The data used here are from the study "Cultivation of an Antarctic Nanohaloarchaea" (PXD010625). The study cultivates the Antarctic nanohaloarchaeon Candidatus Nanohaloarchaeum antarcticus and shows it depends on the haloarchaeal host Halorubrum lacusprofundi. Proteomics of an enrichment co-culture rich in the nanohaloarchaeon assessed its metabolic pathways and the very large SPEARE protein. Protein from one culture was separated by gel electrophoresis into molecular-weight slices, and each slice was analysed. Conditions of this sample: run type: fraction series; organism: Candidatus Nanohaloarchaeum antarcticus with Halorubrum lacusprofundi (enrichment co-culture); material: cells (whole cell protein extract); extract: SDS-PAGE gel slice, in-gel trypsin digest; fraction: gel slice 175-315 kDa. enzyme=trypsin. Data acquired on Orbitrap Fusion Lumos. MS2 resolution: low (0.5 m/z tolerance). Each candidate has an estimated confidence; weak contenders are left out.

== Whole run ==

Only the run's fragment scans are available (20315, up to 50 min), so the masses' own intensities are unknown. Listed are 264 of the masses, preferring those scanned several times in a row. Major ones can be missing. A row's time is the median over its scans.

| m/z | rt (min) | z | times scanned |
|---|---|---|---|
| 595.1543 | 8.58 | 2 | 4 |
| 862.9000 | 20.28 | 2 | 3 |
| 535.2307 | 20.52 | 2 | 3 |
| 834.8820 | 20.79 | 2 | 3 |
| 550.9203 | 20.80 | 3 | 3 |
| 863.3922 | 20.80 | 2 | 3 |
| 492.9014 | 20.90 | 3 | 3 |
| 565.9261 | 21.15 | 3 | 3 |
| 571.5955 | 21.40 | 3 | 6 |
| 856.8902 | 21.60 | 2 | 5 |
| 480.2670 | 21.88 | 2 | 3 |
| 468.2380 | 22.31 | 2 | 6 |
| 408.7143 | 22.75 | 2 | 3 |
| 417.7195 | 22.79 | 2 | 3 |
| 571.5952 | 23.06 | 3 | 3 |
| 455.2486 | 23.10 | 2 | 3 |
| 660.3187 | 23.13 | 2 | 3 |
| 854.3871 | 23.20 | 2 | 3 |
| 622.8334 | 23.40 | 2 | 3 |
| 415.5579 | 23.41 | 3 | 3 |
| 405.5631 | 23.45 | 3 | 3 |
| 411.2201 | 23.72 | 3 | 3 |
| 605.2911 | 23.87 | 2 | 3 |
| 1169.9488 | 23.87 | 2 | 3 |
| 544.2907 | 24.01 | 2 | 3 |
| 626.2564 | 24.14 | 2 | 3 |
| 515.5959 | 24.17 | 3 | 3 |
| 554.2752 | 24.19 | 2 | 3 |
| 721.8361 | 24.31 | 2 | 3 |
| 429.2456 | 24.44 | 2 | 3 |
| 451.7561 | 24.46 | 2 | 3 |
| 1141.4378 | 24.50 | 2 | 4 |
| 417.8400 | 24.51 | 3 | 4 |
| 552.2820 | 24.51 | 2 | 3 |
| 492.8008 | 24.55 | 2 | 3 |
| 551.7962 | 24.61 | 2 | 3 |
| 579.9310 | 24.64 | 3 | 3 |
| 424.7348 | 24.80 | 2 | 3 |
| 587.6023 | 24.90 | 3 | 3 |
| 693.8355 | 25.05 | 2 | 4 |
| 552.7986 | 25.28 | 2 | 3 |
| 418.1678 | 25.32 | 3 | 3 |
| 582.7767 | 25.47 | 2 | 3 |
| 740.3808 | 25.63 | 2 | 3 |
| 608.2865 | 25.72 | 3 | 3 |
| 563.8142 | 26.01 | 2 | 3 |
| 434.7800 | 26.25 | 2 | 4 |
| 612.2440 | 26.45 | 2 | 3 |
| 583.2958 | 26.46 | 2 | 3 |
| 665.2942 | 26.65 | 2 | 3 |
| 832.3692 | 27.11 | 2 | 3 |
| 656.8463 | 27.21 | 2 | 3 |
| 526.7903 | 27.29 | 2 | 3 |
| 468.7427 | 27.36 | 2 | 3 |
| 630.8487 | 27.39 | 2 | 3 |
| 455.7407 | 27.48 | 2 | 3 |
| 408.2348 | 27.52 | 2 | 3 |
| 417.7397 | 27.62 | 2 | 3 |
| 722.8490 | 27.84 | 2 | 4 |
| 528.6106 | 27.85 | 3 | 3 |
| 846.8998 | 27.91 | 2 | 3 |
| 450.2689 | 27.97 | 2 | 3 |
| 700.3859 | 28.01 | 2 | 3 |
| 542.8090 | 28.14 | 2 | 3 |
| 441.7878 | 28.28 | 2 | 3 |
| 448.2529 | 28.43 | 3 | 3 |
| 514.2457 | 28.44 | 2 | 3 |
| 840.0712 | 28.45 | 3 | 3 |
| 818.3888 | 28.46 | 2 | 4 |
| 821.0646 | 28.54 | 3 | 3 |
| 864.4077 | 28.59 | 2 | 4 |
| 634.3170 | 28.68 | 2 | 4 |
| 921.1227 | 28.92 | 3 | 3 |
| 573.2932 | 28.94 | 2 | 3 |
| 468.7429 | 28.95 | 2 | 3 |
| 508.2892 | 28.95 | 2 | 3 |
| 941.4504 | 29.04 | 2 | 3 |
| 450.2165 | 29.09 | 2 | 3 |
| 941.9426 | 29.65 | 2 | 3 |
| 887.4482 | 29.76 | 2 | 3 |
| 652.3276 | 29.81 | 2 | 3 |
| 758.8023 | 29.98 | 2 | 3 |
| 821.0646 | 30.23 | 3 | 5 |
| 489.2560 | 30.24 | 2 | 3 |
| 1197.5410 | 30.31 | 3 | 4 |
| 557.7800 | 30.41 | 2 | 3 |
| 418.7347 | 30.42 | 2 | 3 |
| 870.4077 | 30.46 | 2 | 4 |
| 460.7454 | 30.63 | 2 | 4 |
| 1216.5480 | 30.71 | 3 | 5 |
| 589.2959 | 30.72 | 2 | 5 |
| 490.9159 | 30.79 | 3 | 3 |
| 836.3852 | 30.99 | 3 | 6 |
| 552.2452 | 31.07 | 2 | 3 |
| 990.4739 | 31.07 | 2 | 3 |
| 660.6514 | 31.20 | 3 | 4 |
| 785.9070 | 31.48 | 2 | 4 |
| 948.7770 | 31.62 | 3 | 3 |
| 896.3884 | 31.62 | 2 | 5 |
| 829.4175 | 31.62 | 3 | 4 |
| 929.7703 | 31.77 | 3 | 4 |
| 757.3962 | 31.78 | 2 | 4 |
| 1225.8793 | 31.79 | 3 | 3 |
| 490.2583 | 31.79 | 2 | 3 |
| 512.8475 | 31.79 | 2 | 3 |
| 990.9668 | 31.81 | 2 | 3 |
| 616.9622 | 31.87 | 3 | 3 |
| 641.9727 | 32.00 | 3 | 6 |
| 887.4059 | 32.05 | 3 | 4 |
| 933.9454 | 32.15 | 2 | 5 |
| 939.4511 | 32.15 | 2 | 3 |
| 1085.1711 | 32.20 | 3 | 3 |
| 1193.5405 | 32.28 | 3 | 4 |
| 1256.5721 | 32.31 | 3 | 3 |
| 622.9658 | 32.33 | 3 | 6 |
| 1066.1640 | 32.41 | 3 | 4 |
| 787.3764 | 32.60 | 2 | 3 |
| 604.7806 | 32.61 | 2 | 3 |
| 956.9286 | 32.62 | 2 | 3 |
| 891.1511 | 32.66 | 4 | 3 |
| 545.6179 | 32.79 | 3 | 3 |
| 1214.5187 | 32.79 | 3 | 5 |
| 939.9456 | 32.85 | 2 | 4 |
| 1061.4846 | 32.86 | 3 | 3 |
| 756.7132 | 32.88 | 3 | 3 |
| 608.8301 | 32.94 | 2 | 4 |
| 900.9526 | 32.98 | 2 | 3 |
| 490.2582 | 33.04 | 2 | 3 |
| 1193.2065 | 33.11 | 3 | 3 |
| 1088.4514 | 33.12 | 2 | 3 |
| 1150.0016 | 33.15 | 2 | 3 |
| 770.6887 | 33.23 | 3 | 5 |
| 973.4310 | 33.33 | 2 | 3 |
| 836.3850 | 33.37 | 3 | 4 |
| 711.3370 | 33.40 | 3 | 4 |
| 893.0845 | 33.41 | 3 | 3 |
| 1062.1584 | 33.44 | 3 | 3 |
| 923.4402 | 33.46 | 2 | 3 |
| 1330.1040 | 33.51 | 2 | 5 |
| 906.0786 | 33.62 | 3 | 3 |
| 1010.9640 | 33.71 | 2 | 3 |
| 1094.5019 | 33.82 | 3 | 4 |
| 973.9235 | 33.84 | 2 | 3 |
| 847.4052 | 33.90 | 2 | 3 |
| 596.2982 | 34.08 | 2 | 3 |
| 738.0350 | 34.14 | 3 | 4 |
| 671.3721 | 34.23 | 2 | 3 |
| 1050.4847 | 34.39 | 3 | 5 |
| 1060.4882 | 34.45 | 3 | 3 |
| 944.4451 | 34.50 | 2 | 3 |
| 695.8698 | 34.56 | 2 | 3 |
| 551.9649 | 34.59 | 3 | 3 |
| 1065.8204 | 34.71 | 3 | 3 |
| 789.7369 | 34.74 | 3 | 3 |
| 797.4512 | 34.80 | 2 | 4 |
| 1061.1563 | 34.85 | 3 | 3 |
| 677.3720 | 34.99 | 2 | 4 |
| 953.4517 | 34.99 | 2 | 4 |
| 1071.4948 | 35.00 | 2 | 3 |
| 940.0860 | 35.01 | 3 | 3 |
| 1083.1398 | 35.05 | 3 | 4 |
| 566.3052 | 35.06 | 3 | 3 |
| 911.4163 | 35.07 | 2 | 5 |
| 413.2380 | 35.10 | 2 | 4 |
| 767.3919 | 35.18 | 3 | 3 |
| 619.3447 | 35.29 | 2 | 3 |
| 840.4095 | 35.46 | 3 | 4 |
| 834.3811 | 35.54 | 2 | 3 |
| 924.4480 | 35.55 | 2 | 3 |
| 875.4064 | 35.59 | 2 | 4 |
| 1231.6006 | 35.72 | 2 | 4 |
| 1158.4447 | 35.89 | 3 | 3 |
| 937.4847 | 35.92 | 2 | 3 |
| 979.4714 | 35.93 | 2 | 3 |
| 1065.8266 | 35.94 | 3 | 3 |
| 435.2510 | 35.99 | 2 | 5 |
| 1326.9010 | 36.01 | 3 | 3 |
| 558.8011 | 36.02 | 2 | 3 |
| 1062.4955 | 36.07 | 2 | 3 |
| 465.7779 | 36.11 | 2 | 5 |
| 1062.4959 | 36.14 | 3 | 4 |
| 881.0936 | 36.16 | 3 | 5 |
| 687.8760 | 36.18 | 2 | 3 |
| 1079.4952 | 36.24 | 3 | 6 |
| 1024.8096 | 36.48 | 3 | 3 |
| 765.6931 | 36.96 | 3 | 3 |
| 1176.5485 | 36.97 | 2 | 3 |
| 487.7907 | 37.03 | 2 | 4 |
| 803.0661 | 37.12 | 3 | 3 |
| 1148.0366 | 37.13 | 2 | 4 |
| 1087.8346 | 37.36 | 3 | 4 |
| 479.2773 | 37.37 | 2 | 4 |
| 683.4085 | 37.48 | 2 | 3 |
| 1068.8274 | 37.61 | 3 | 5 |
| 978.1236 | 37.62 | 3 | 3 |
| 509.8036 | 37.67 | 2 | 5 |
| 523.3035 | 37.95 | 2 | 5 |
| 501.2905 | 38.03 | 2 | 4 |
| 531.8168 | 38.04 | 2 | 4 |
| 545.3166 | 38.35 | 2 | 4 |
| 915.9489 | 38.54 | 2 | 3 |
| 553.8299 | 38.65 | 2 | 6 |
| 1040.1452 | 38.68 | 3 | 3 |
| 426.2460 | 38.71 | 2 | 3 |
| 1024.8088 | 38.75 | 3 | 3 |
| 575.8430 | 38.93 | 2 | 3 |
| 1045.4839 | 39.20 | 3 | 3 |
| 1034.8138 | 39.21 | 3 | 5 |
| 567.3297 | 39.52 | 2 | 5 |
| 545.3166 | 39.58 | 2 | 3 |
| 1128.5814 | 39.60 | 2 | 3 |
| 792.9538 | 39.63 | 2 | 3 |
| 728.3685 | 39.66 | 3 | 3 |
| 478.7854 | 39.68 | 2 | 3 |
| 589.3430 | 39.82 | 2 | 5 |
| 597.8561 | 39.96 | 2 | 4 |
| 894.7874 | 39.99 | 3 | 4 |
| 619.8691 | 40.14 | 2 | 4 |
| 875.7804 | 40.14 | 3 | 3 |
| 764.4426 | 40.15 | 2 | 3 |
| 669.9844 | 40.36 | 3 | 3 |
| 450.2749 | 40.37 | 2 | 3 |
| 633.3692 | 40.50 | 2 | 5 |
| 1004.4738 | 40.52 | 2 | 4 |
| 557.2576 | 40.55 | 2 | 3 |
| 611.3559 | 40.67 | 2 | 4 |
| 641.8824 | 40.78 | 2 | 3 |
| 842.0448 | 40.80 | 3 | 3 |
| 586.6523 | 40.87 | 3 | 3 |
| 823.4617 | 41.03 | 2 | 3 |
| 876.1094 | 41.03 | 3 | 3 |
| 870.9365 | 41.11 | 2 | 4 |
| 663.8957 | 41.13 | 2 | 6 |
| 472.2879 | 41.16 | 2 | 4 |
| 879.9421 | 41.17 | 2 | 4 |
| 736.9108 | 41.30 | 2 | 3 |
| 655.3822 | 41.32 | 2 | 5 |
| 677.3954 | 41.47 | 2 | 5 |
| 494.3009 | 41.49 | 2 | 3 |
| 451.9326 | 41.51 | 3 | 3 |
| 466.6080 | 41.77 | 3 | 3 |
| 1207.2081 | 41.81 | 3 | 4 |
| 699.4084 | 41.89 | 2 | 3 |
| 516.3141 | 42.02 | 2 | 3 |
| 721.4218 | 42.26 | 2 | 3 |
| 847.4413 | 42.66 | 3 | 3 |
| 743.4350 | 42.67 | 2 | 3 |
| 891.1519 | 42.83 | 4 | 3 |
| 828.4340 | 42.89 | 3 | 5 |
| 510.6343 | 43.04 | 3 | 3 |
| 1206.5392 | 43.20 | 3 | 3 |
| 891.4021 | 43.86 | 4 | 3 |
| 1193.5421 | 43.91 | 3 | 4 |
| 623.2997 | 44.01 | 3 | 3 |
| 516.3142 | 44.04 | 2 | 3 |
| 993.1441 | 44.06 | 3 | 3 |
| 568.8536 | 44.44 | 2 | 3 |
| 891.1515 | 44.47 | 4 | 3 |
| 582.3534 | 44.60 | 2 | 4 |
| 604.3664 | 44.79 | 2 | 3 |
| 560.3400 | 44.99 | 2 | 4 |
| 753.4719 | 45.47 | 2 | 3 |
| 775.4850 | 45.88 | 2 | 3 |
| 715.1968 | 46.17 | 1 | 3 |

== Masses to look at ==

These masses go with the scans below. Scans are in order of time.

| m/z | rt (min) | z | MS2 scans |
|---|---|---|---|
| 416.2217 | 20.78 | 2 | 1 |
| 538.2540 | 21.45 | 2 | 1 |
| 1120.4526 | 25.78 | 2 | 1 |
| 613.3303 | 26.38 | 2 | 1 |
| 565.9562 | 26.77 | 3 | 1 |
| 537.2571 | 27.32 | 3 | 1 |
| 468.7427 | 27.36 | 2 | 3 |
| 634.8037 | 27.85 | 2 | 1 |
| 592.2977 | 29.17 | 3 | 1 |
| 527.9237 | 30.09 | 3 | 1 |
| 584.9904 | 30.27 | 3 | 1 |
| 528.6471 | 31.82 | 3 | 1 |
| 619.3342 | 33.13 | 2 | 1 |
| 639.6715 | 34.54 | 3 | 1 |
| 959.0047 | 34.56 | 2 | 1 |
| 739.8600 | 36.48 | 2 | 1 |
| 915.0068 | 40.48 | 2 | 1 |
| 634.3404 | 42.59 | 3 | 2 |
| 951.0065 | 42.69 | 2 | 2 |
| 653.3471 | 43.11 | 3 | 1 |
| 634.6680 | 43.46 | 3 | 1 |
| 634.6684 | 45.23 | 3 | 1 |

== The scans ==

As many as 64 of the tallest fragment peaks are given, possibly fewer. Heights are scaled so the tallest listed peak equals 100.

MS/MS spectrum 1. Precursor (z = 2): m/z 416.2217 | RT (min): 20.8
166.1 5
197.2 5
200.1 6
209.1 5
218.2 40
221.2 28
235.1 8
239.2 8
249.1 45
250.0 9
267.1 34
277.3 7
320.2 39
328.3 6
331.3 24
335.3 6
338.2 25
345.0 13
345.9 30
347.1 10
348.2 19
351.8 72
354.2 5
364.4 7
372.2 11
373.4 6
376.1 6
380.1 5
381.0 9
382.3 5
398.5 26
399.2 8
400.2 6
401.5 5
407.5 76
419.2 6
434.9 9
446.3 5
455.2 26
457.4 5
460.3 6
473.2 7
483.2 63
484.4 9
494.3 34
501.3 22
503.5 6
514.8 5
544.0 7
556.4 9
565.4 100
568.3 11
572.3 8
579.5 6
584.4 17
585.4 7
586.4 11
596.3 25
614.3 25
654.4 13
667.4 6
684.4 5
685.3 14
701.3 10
Identified fragments: {"y2": 218.2, "y3": 331.3, "y4": 494.3, "y5": 565.4, "y6 2+": 351.8, "b2": 267.1, "b3": 338.2, "b4": 501.3, "b5": 614.3, "b6": 685.3, "y2-H2O": 200.1, "y6-H2O": 684.4, "b2-H2O": 249.1, "b3-H2O": 320.2, "b4-H2O": 483.2, "b5-H2O": 596.3, "b6-H2O": 667.4, "a2": 239.2, "a4": 473.2, "p-H2O 2+": 407.5, "b4-H2O isotope": 484.4}
Top hit: EHAYLAK (99%)

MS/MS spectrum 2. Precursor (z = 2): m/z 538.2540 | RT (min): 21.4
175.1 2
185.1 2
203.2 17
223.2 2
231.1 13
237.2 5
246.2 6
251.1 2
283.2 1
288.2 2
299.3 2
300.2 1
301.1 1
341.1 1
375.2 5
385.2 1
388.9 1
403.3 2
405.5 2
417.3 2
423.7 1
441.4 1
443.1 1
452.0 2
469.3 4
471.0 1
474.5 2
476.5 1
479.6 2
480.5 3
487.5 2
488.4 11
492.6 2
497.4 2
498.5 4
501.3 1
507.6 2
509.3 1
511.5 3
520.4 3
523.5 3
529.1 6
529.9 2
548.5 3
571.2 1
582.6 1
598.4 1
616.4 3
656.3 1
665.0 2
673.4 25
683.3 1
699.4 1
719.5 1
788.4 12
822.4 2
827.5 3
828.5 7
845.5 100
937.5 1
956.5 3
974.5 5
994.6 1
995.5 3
Identified fragments: {"y2": 246.2, "y4": 488.4, "y5": 616.4, "y6": 673.4, "y7": 788.4, "y8": 845.5, "y9": 974.5, "b2": 231.1, "b3": 288.2, "b4": 403.3, "y8-H2O": 827.5, "y8-NH3": 828.5, "y9-H2O": 956.5, "a2": 203.2}
Top hit: TEGDGQLEAR (99%)

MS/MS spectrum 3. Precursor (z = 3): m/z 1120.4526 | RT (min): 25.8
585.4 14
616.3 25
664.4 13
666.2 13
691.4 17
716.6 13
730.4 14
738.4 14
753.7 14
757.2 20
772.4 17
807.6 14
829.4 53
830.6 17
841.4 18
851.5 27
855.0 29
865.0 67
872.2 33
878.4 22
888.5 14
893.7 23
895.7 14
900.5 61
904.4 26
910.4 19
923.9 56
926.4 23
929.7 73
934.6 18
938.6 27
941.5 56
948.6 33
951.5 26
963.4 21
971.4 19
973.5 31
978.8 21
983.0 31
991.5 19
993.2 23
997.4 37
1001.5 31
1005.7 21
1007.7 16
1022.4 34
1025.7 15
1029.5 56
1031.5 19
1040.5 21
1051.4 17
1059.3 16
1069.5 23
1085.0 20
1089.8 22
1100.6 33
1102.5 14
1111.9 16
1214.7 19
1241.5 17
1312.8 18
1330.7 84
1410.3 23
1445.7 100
Identified fragments: {"b6": 616.3, "b8": 730.4, "b11": 1029.5, "b12": 1100.6, "b18 2+": 865.0, "y10-NH3": 1031.5, "y11-NH3": 1102.5, "b9 or b17 2+": 829.4, "b19 2+ or b10": 900.5, "y14 or b14": 1330.7, "y15 or b15": 1445.7}
Top hit: RTDAGDGGVAEADDDPDAADDPGGAEKVDEDAGDA (60%)

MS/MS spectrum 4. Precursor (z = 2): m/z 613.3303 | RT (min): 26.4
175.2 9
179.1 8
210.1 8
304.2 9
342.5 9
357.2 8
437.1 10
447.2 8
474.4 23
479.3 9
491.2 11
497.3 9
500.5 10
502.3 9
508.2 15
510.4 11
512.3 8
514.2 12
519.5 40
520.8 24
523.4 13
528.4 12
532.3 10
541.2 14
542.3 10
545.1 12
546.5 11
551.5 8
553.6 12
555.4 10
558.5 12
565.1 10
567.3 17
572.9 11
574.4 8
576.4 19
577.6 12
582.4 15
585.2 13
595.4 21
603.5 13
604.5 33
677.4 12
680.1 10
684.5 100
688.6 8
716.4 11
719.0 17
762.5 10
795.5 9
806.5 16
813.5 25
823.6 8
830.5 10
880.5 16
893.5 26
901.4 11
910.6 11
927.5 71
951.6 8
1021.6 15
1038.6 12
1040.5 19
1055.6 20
Identified fragments: {"y1": 175.2, "y2": 304.2, "y4": 474.4, "y6": 684.5, "y7": 813.5, "y8": 927.5, "y9": 1055.6, "y9 2+": 528.4, "y7-H2O": 795.5, "y9-NH3": 1038.6, "y9-H2O 2+": 519.5, "p-H2O 2+": 604.5}
Top hit: VAQNEPIGIER (99%)

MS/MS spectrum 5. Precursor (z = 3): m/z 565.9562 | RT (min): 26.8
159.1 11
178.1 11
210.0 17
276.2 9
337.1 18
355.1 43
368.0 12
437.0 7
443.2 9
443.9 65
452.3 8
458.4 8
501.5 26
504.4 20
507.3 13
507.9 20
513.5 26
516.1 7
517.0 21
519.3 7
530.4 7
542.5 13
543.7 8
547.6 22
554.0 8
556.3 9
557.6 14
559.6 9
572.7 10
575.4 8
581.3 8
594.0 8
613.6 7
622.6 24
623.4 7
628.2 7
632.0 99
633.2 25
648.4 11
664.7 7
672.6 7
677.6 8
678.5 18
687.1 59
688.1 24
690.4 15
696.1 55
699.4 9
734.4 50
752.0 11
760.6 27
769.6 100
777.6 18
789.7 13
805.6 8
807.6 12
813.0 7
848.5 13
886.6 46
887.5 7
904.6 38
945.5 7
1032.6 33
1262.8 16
Identified fragments: {"y4": 504.4, "y6": 734.4, "y6 2+": 368.0, "y8": 904.6, "y9": 1032.6, "y9 2+": 517.0, "y10 2+": 581.3, "y11": 1262.8, "y11 2+": 632.0, "y12 2+": 696.1, "y13 2+": 769.6, "y13 3+": 513.5, "b2": 159.1, "y8-H2O 2+": 443.9, "y12-H2O 2+": 687.1, "y13-H2O 2+": 760.6, "b9-NH3": 945.5}
Top hit: SAFQTEKGLTEETVR (99%)

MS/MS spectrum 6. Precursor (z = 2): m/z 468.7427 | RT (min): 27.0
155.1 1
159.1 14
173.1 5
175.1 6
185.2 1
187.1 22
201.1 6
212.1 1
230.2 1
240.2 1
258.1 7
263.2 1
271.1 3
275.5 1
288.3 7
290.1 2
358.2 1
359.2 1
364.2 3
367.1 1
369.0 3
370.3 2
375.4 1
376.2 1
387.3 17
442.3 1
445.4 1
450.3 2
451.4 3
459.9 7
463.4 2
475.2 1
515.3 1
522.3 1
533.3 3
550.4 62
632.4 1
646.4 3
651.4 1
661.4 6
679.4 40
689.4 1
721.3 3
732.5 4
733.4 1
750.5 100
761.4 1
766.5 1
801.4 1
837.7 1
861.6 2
Identified fragments: {"y1": 175.1, "y2": 288.3, "y3": 387.3, "y4": 550.4, "y5": 679.4, "y6": 750.5, "b2": 187.1, "b3": 258.1, "y2-NH3": 271.1, "y4-NH3": 533.3, "y5-H2O": 661.4, "y6-H2O": 732.5, "b4-H2O": 369.0, "a2": 159.1, "p-H2O 2+": 459.9}
Top hit: GEAEYVLR (99%)

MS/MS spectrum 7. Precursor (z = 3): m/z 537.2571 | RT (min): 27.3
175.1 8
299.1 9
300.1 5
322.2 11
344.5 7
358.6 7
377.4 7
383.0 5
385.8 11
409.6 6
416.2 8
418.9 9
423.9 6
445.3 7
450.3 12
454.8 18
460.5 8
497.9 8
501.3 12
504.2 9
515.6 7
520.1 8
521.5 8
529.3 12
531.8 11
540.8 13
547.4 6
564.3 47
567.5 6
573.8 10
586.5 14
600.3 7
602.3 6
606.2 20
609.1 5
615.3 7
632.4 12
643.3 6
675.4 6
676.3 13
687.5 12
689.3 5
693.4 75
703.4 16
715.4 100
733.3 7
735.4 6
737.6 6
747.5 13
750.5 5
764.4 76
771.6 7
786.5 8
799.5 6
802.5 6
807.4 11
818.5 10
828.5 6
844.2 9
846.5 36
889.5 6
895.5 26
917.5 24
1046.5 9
Identified fragments: {"y1": 175.1, "y2": 322.2, "y3": 450.3, "y4": 564.3, "y5": 693.4, "y6": 764.4, "y6 2+": 383.0, "y7": 895.5, "b4": 529.3, "b5": 586.5, "b6": 715.4, "b7": 846.5, "b7 2+": 423.9, "b8": 917.5, "b9": 1046.5, "y4-NH3": 547.4, "y5-H2O": 675.4, "y5-NH3": 676.3, "b7-H2O": 828.5, "a4": 501.3}
Top hit: IRC[Carbamidomethyl]VGEMAENQFR (99%)

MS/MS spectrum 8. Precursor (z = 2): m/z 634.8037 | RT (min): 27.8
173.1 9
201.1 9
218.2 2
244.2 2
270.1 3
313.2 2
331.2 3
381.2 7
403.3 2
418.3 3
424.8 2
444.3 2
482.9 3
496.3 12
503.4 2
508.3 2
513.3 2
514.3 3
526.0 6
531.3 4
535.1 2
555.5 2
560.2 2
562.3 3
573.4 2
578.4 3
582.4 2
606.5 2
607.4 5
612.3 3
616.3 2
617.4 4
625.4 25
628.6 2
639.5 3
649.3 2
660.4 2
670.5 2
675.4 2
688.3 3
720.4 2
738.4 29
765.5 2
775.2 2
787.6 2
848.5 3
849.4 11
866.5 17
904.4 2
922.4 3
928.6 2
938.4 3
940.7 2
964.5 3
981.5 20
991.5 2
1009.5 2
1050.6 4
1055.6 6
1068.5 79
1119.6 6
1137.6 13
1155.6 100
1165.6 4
Identified fragments: {"y2": 218.2, "y3": 381.2, "y4": 496.3, "y5": 625.4, "y5 2+": 313.2, "y6": 738.4, "y7": 866.5, "y8": 981.5, "y9": 1068.5, "y10": 1155.6, "y10 2+": 578.4, "b2": 201.1, "b4": 403.3, "b5": 531.3, "y5-H2O": 607.4, "y6-H2O": 720.4, "y7-H2O": 848.5, "y7-NH3": 849.4, "y8-NH3": 964.5, "y9-H2O": 1050.6, "y10-H2O": 1137.6, "b3-H2O": 270.1, "b5-H2O": 513.3, "b5-NH3": 514.3, "a2": 173.1}
Top hit: ISSDQIEDYAK (99%)

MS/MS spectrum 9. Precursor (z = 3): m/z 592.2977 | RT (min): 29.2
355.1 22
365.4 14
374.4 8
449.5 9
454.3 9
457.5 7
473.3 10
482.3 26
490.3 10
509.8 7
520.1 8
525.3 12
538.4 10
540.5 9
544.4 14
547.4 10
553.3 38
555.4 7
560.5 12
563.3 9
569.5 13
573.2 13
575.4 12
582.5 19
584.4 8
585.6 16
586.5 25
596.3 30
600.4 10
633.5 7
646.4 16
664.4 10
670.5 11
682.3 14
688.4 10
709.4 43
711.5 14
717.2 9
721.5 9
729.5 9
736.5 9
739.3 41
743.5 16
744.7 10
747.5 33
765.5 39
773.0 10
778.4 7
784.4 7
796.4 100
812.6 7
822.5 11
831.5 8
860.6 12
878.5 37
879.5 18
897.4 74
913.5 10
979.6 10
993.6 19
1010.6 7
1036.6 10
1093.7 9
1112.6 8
Identified fragments: {"y3": 482.3, "y4": 553.3, "y5": 682.3, "y6": 739.3, "y7": 796.4, "y8": 897.4, "y8 2+": 449.5, "y9": 1010.6, "b5": 563.3, "b6": 664.4, "b7": 765.5, "b8": 878.5, "b9": 979.6, "b9 2+": 490.3, "b10": 1036.6, "b11": 1093.7, "y7-H2O": 778.4, "y12-H2O 2+": 633.5, "b6-H2O": 646.4, "b7-H2O": 747.5, "b8-H2O": 860.6, "b10-H2O 2+": 509.8, "b11-H2O 2+": 538.4, "b11 2+ or y10-H2O 2+": 547.4, "p-H2O 3+": 586.5, "b8 isotope": 879.5}
Top hit: KVTYATTLTGGEAFC[Carbamidomethyl]R (99%)

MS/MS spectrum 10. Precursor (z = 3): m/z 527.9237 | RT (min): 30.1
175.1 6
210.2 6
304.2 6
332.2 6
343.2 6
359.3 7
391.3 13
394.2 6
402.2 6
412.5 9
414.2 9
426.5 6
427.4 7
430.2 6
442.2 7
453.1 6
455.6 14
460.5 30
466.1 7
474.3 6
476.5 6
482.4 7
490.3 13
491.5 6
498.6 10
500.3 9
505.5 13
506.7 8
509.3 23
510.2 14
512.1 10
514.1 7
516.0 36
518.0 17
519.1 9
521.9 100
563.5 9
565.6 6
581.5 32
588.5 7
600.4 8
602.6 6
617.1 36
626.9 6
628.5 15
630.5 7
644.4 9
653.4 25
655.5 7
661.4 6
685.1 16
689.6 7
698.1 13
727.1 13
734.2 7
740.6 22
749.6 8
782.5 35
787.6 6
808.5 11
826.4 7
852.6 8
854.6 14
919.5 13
Identified fragments: {"y1": 175.1, "y3": 359.3, "y4": 490.3, "y5": 653.4, "y6": 782.5, "y7": 919.5, "y7 2+": 460.5, "y9 2+": 581.5, "y10 2+": 617.1, "y12 2+": 727.1, "y8-H2O 2+": 516.0, "b4-H2O": 402.2, "b6-H2O": 644.4, "p-H2O 3+": 521.9}
Top hit: QGYALEHEYMLAR as its M+1 isotope (99%)

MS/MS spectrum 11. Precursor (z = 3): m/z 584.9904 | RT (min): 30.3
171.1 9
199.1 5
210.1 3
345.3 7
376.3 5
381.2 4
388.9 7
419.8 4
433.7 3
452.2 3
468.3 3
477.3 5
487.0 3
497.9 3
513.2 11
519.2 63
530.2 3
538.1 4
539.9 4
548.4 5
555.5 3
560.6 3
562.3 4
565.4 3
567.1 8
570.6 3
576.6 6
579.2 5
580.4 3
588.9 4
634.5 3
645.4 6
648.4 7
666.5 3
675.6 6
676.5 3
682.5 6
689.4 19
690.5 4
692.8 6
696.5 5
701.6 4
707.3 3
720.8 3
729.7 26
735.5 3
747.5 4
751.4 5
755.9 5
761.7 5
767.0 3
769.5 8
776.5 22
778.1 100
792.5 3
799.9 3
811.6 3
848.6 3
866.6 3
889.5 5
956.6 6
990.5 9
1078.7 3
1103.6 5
Identified fragments: {"y4": 477.3, "y6": 689.4, "y7": 776.5, "y8": 889.5, "y9": 990.5, "y10": 1103.6, "y13 2+": 729.7, "y14 2+": 778.1, "y14 3+": 519.2, "b2": 199.1, "b14 2+": 747.5, "y14-H2O 3+": 513.2, "a2": 171.1, "y6 isotope": 690.5}
Top hit: VVPPEKLTISPDC[Carbamidomethyl]GLK (99%)

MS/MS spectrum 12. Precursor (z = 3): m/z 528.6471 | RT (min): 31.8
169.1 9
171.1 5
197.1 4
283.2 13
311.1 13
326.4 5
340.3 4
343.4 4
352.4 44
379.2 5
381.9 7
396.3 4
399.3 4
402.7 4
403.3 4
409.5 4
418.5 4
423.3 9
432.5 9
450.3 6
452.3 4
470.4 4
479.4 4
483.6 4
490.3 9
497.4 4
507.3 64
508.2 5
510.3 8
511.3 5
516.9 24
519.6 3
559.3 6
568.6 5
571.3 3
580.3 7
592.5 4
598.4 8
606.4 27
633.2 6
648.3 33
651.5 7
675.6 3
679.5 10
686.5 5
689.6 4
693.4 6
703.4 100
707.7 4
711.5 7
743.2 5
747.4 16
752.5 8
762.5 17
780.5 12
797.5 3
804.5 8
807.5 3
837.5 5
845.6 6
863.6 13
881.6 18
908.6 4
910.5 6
Identified fragments: {"y3": 379.2, "y4": 450.3, "y5": 507.3, "y6": 606.4, "y7": 703.4, "y7 2+": 352.4, "y8": 804.5, "b2": 171.1, "b7": 679.5, "b8": 780.5, "b9": 881.6, "b5-NH3": 452.3, "b8-H2O": 762.5, "b9-H2O": 863.6, "b9-H2O 2+": 432.5, "y5 isotope": 508.2}
Top hit: VAIKGPLTTPVGAGFR (99%)

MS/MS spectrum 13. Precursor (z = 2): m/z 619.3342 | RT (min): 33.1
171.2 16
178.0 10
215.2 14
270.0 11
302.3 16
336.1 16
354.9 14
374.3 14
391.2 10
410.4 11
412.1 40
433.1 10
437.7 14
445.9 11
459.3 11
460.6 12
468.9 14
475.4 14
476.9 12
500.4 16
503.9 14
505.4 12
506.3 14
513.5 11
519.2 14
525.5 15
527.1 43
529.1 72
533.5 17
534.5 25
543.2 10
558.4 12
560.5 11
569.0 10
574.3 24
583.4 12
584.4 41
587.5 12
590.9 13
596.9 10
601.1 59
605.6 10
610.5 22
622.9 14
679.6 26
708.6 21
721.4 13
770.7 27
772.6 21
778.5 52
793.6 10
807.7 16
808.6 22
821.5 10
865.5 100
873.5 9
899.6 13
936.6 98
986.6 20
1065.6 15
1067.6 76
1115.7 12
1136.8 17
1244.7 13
Identified fragments: {"y4": 374.3, "y5": 475.4, "y6": 574.3, "y7": 721.4, "y8": 778.5, "y9": 865.5, "y10": 936.6, "y10 2+": 468.9, "y11": 1067.6, "y11 2+": 534.5, "b2": 171.2, "b3": 302.3, "p-H2O 2+": 610.5}
Top hit: AVMASGFVTLGGK (99%)

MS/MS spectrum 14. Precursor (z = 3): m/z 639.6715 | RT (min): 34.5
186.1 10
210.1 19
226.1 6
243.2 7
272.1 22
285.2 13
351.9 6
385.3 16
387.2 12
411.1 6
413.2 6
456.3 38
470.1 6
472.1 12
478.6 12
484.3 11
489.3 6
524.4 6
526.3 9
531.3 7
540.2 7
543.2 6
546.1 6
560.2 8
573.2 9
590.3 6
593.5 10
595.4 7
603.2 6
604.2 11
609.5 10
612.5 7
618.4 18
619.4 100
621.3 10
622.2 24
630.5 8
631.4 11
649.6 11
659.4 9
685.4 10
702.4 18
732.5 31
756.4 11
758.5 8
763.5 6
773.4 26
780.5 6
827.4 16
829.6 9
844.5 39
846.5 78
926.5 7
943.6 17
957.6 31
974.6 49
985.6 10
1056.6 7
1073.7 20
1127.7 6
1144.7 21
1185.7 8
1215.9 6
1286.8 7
Identified fragments: {"y2": 272.1, "y3": 385.3, "y4": 456.3, "y5": 619.4, "y6": 732.5, "y7": 846.5, "y8": 974.6, "y9": 1073.7, "y10": 1144.7, "y10 2+": 573.2, "y11": 1215.9, "y12": 1286.8, "b2": 186.1, "b3": 285.2, "b4": 413.2, "b5": 484.3, "b6": 631.4, "b7": 702.4, "b8": 773.4, "b8 2+": 387.2, "b9": 844.5, "b10": 943.6, "b10 2+": 472.1, "b12": 1185.7, "b12 2+": 593.5, "y8-NH3": 957.6, "y10-NH3": 1127.7, "b7-NH3": 685.4, "b8-NH3": 756.4, "b9-NH3": 827.4, "b10-NH3": 926.5}
Top hit: NAVQAM[Oxidation]AAAVQNLYAIPR (99%)

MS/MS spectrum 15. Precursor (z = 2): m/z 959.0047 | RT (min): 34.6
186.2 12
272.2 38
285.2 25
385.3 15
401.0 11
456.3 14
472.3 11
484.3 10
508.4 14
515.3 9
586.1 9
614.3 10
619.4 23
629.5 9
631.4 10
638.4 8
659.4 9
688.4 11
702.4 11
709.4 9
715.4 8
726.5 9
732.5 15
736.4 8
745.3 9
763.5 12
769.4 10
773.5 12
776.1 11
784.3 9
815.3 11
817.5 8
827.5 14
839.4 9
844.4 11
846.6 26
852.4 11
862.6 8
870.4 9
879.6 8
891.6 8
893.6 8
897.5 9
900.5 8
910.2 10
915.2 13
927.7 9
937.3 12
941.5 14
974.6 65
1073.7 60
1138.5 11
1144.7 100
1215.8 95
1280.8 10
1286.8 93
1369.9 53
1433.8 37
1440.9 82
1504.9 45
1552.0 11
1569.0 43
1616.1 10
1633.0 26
The same neutral mass as scan 14, in a different charge state and at about the same time. Shared peaks include that scan's y5, y6, y7, y8, y9, y10, y11 and y12.
Identified fragments: {"y2": 272.2, "y4": 456.3, "y5": 619.4, "y6": 732.5, "y7": 846.6, "y8": 974.6, "y9": 1073.7, "y10": 1144.7, "y11": 1215.8, "y12": 1286.8, "y13": 1433.8, "y14": 1504.9, "y15": 1633.0, "b2": 186.2, "b3": 285.2, "b5": 484.3, "b6": 631.4, "b7": 702.4, "b8": 773.5, "b9": 844.4, "y6-NH3": 715.4, "b6-NH3": 614.3, "b9-NH3": 827.5, "b13-H2O": 1280.8, "y3 or a4": 385.3}
Top hit: NAVQAM[Oxidation]AAAVQNLYAIPR (99%)

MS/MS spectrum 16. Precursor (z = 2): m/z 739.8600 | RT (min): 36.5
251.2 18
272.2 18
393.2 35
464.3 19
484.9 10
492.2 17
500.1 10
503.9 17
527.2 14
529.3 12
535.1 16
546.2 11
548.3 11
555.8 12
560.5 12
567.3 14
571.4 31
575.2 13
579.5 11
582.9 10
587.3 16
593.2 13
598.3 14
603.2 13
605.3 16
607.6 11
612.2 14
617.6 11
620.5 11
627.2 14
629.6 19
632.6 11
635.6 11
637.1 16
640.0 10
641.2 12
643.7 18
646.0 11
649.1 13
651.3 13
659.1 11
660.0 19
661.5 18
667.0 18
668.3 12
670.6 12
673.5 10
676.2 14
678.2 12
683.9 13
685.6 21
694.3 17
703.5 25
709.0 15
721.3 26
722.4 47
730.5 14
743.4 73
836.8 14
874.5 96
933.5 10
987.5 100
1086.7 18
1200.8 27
Identified fragments: {"y2": 272.2, "y5": 571.4, "y7": 743.4, "y8": 874.5, "y9": 987.5, "y10": 1086.7, "y11": 1200.8, "b3": 393.2, "b4": 492.2, "b5": 605.3, "b5-H2O": 587.3, "a2": 251.2, "a4": 464.3}
Top hit: MFNVLMGDAVEPR (99%)

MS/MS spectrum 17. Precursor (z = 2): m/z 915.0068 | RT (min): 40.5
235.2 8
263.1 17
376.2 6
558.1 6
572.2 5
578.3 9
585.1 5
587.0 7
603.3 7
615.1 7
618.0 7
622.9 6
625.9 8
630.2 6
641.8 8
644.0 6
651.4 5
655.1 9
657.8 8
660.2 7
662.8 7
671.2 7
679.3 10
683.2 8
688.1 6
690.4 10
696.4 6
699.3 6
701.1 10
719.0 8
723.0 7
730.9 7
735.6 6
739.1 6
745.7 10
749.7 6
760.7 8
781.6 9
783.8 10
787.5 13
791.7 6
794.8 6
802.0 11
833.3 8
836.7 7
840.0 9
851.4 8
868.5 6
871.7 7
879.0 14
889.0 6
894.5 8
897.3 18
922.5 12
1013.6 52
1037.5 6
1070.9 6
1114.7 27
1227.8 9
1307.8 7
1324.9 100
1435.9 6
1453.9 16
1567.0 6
Identified fragments: {"y5": 603.3, "y7": 787.5, "y9": 1013.6, "y10": 1114.7, "y10 2+": 558.1, "y11": 1227.8, "y12": 1324.9, "y13": 1453.9, "y14": 1567.0, "b2": 263.1, "b3": 376.2, "y12-NH3": 1307.8, "y13-H2O": 1435.9, "a2": 235.2}
Top hit: VYIEPITPEAISEVIR (99%)

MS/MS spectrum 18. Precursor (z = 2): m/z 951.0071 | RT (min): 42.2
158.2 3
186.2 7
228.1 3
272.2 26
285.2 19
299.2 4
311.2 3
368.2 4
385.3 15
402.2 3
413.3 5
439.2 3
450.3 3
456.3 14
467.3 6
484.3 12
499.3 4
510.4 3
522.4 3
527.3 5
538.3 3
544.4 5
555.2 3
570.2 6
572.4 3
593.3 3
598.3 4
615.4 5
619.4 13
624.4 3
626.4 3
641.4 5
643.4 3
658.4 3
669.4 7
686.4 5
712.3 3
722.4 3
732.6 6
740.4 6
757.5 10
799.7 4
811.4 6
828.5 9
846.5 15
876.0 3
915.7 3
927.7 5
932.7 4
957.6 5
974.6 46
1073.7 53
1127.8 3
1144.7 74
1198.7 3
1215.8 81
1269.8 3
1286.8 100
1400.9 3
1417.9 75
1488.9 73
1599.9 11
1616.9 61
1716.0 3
Relative to scan 14, the neutral mass is about 15.99 Da lighter. The peaks in common include that scan's y5, y6, y7, y8, y9, y10, y11 and y12. Moved by the same mass: scan 14's b6 to 615.4, b7 to 686.4, b8 to 757.5, b9 to 828.5, b10 to 927.7.
Identified fragments: {"y2": 272.2, "y3": 385.3, "y5": 619.4, "y6": 732.6, "y7": 846.5, "y8": 974.6, "y9": 1073.7, "y10": 1144.7, "y11": 1215.8, "y12": 1286.8, "y13": 1417.9, "y14": 1488.9, "y15": 1616.9, "y16": 1716.0, "b2": 186.2, "b3": 285.2, "b4": 413.3, "b5": 484.3, "b6": 615.4, "b7": 686.4, "b8": 757.5, "b9": 828.5, "b10": 927.7, "y3-NH3": 368.2, "y8-NH3": 957.6, "y10-NH3": 1127.8, "y11-NH3": 1198.7, "y12-NH3": 1269.8, "y13-NH3": 1400.9, "y15-NH3": 1599.9, "b5-NH3": 467.3, "b6-NH3": 598.3, "b7-NH3": 669.4, "b8-NH3": 740.4, "b9-NH3": 811.4, "a7": 658.4, "y4 or a5": 456.3}
Top hit: NAVQAMAAAVQNLYAIPR (99%)

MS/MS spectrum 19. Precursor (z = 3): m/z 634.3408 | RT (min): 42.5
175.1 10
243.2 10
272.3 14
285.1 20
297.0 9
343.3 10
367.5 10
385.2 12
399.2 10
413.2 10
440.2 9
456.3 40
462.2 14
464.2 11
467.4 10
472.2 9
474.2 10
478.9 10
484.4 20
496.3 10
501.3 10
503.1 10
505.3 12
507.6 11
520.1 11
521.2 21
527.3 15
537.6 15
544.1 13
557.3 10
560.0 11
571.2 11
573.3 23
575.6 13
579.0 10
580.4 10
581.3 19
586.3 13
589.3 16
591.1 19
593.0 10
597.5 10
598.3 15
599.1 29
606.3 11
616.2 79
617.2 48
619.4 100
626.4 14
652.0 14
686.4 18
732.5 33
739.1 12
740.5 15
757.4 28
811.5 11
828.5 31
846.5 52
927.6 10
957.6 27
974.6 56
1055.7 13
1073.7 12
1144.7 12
Same neutral mass as scan 18, in a different charge state and at about the same time. The peaks in common include scan 18's y2, y3, y5, y6, y7, y8, y9 and y10.
Identified fragments: {"y1": 175.1, "y2": 272.3, "y3": 385.2, "y4": 456.3, "y5": 619.4, "y6": 732.5, "y7": 846.5, "y8": 974.6, "y9": 1073.7, "y9 2+": 537.6, "y10": 1144.7, "b3": 285.1, "b4": 413.2, "b5": 484.4, "b7": 686.4, "b8": 757.4, "b9": 828.5, "b10": 927.6, "b11": 1055.7, "b6-NH3": 598.3}
Top hit: NAVQAMAAAVQNLYAIPR (99%)

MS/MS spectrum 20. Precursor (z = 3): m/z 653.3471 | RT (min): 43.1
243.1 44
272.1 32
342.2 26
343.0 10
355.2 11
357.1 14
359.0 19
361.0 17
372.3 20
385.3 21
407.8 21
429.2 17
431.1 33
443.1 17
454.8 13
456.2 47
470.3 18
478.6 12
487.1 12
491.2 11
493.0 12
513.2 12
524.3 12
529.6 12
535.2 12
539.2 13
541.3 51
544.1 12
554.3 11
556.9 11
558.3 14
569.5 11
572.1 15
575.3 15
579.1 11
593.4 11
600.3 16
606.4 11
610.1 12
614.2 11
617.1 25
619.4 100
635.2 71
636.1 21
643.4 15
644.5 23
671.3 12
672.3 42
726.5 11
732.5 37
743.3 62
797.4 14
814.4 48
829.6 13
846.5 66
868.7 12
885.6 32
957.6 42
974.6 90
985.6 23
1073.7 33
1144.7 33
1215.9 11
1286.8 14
Compared with scan 19, the neutral mass is about 57.02 Da heavier. Shared peaks include scan 19's y3, y4, y5, y6, y7, y8, y9 and y10. Moved by the same mass: scan 19's b3 to 342.2, b4 to 470.3, b5 to 541.3, b7 to 743.3, b8 to 814.4.
Identified fragments: {"y2": 272.1, "y3": 385.3, "y4": 456.2, "y5": 619.4, "y6": 732.5, "y7": 846.5, "y8": 974.6, "y9": 1073.7, "y10": 1144.7, "y12": 1286.8, "b2": 243.1, "b3": 342.2, "b4": 470.3, "b5": 541.3, "b6": 672.3, "b7": 743.3, "b8": 814.4, "b10 2+": 493.0, "b11 2+": 556.9, "b5-NH3": 524.3, "b8-NH3": 797.4}
Top hit: [Carbamidomethyl]-NAVQAMAAAVQNLYAIPR (60%)

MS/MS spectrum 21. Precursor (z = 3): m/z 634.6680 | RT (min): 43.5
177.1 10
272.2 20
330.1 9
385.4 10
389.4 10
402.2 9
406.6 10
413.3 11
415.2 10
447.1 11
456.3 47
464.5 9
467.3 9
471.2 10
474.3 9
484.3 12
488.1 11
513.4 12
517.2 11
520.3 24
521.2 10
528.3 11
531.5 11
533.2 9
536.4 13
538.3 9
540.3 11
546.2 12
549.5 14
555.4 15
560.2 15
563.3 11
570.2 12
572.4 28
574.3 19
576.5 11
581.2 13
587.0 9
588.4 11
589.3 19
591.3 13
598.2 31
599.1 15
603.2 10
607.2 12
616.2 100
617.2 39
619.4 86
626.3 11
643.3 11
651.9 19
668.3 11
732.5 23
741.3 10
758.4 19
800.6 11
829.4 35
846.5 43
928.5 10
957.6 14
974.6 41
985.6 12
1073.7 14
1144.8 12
Identified fragments: {"y2": 272.2, "y3": 385.4, "y4": 456.3, "y5": 619.4, "y6": 732.5, "y7": 846.5, "y8": 974.6, "y8 2+": 488.1, "y9": 1073.7, "y10": 1144.8, "b6": 616.2, "b8": 758.4, "b9": 829.4, "b9 2+": 415.2, "b10": 928.5, "y8-NH3": 957.6, "b5-H2O": 467.3, "b8-NH3": 741.3, "a6": 588.4, "b6 isotope": 617.2}
Top hit: N[Deamidated]AVQAMAAAVQNLYAIPR (30%); NAVQ[Deamidated]AMAAAVQNLYAIPR (30%)

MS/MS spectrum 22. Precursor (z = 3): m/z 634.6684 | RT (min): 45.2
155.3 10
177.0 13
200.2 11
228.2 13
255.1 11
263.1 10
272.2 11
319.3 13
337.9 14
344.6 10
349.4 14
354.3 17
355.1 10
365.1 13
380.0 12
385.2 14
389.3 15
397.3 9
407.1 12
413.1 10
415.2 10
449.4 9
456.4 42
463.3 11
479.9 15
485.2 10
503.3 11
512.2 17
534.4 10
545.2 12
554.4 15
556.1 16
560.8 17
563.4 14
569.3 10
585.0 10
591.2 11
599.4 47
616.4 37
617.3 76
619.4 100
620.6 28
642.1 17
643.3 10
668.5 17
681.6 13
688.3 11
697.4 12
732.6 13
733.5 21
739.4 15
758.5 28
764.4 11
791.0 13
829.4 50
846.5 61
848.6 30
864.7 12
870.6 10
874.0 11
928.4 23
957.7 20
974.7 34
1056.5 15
Relative to scan 19, this peptide measures about 0.98 Da heavier. Shared peaks include scan 19's y2, y3, y4, y5, y6, y7 and y8.
Identified fragments: {"y2": 272.2, "y3": 385.2, "y4": 456.4, "y5": 619.4, "y6": 732.6, "y7": 846.5, "y8": 974.7, "b5": 485.2, "b6": 616.4, "b8": 758.5, "b9": 829.4, "b9 2+": 415.2, "b11": 1056.5, "b17 2+": 864.7, "y5 isotope": 620.6}
Top hit: N[Deamidated]AVQAMAAAVQNLYAIPR (75%); NAVQ[Deamidated]AMAAAVQNLYAIPR (15%)

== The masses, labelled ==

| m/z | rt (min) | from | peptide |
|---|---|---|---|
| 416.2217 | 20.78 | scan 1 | EHAYLAK |
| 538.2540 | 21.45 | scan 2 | TEGDGQLEAR |
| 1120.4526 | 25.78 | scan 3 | RTDAGDGGVAEADDDPDAADDPGGAEKVDEDAGDA (uncertain) |
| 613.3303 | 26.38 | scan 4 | VAQNEPIGIER |
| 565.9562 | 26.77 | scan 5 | SAFQTEKGLTEETVR |
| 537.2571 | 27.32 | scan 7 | IRC[Carbamidomethyl]VGEMAENQFR |
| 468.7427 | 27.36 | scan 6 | GEAEYVLR |
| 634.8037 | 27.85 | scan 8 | ISSDQIEDYAK |
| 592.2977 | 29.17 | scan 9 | KVTYATTLTGGEAFC[Carbamidomethyl]R |
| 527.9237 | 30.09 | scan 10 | QGYALEHEYMLAR as its M+1 isotope |
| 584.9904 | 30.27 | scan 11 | VVPPEKLTISPDC[Carbamidomethyl]GLK |
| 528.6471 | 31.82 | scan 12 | VAIKGPLTTPVGAGFR |
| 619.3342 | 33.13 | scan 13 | AVMASGFVTLGGK |
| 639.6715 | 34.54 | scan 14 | NAVQAM[Oxidation]AAAVQNLYAIPR |
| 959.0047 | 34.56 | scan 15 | NAVQAM[Oxidation]AAAVQNLYAIPR |
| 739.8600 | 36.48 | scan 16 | MFNVLMGDAVEPR |
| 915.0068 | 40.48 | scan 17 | VYIEPITPEAISEVIR |
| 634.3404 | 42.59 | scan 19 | NAVQAMAAAVQNLYAIPR |
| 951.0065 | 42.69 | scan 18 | NAVQAMAAAVQNLYAIPR |
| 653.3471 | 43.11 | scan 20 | [Carbamidomethyl]-NAVQAMAAAVQNLYAIPR (uncertain) |
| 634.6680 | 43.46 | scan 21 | N[Deamidated]AVQAMAAAVQNLYAIPR (only a guess) |
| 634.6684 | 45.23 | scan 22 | N[Deamidated]AVQAMAAAVQNLYAIPR (site uncertain) |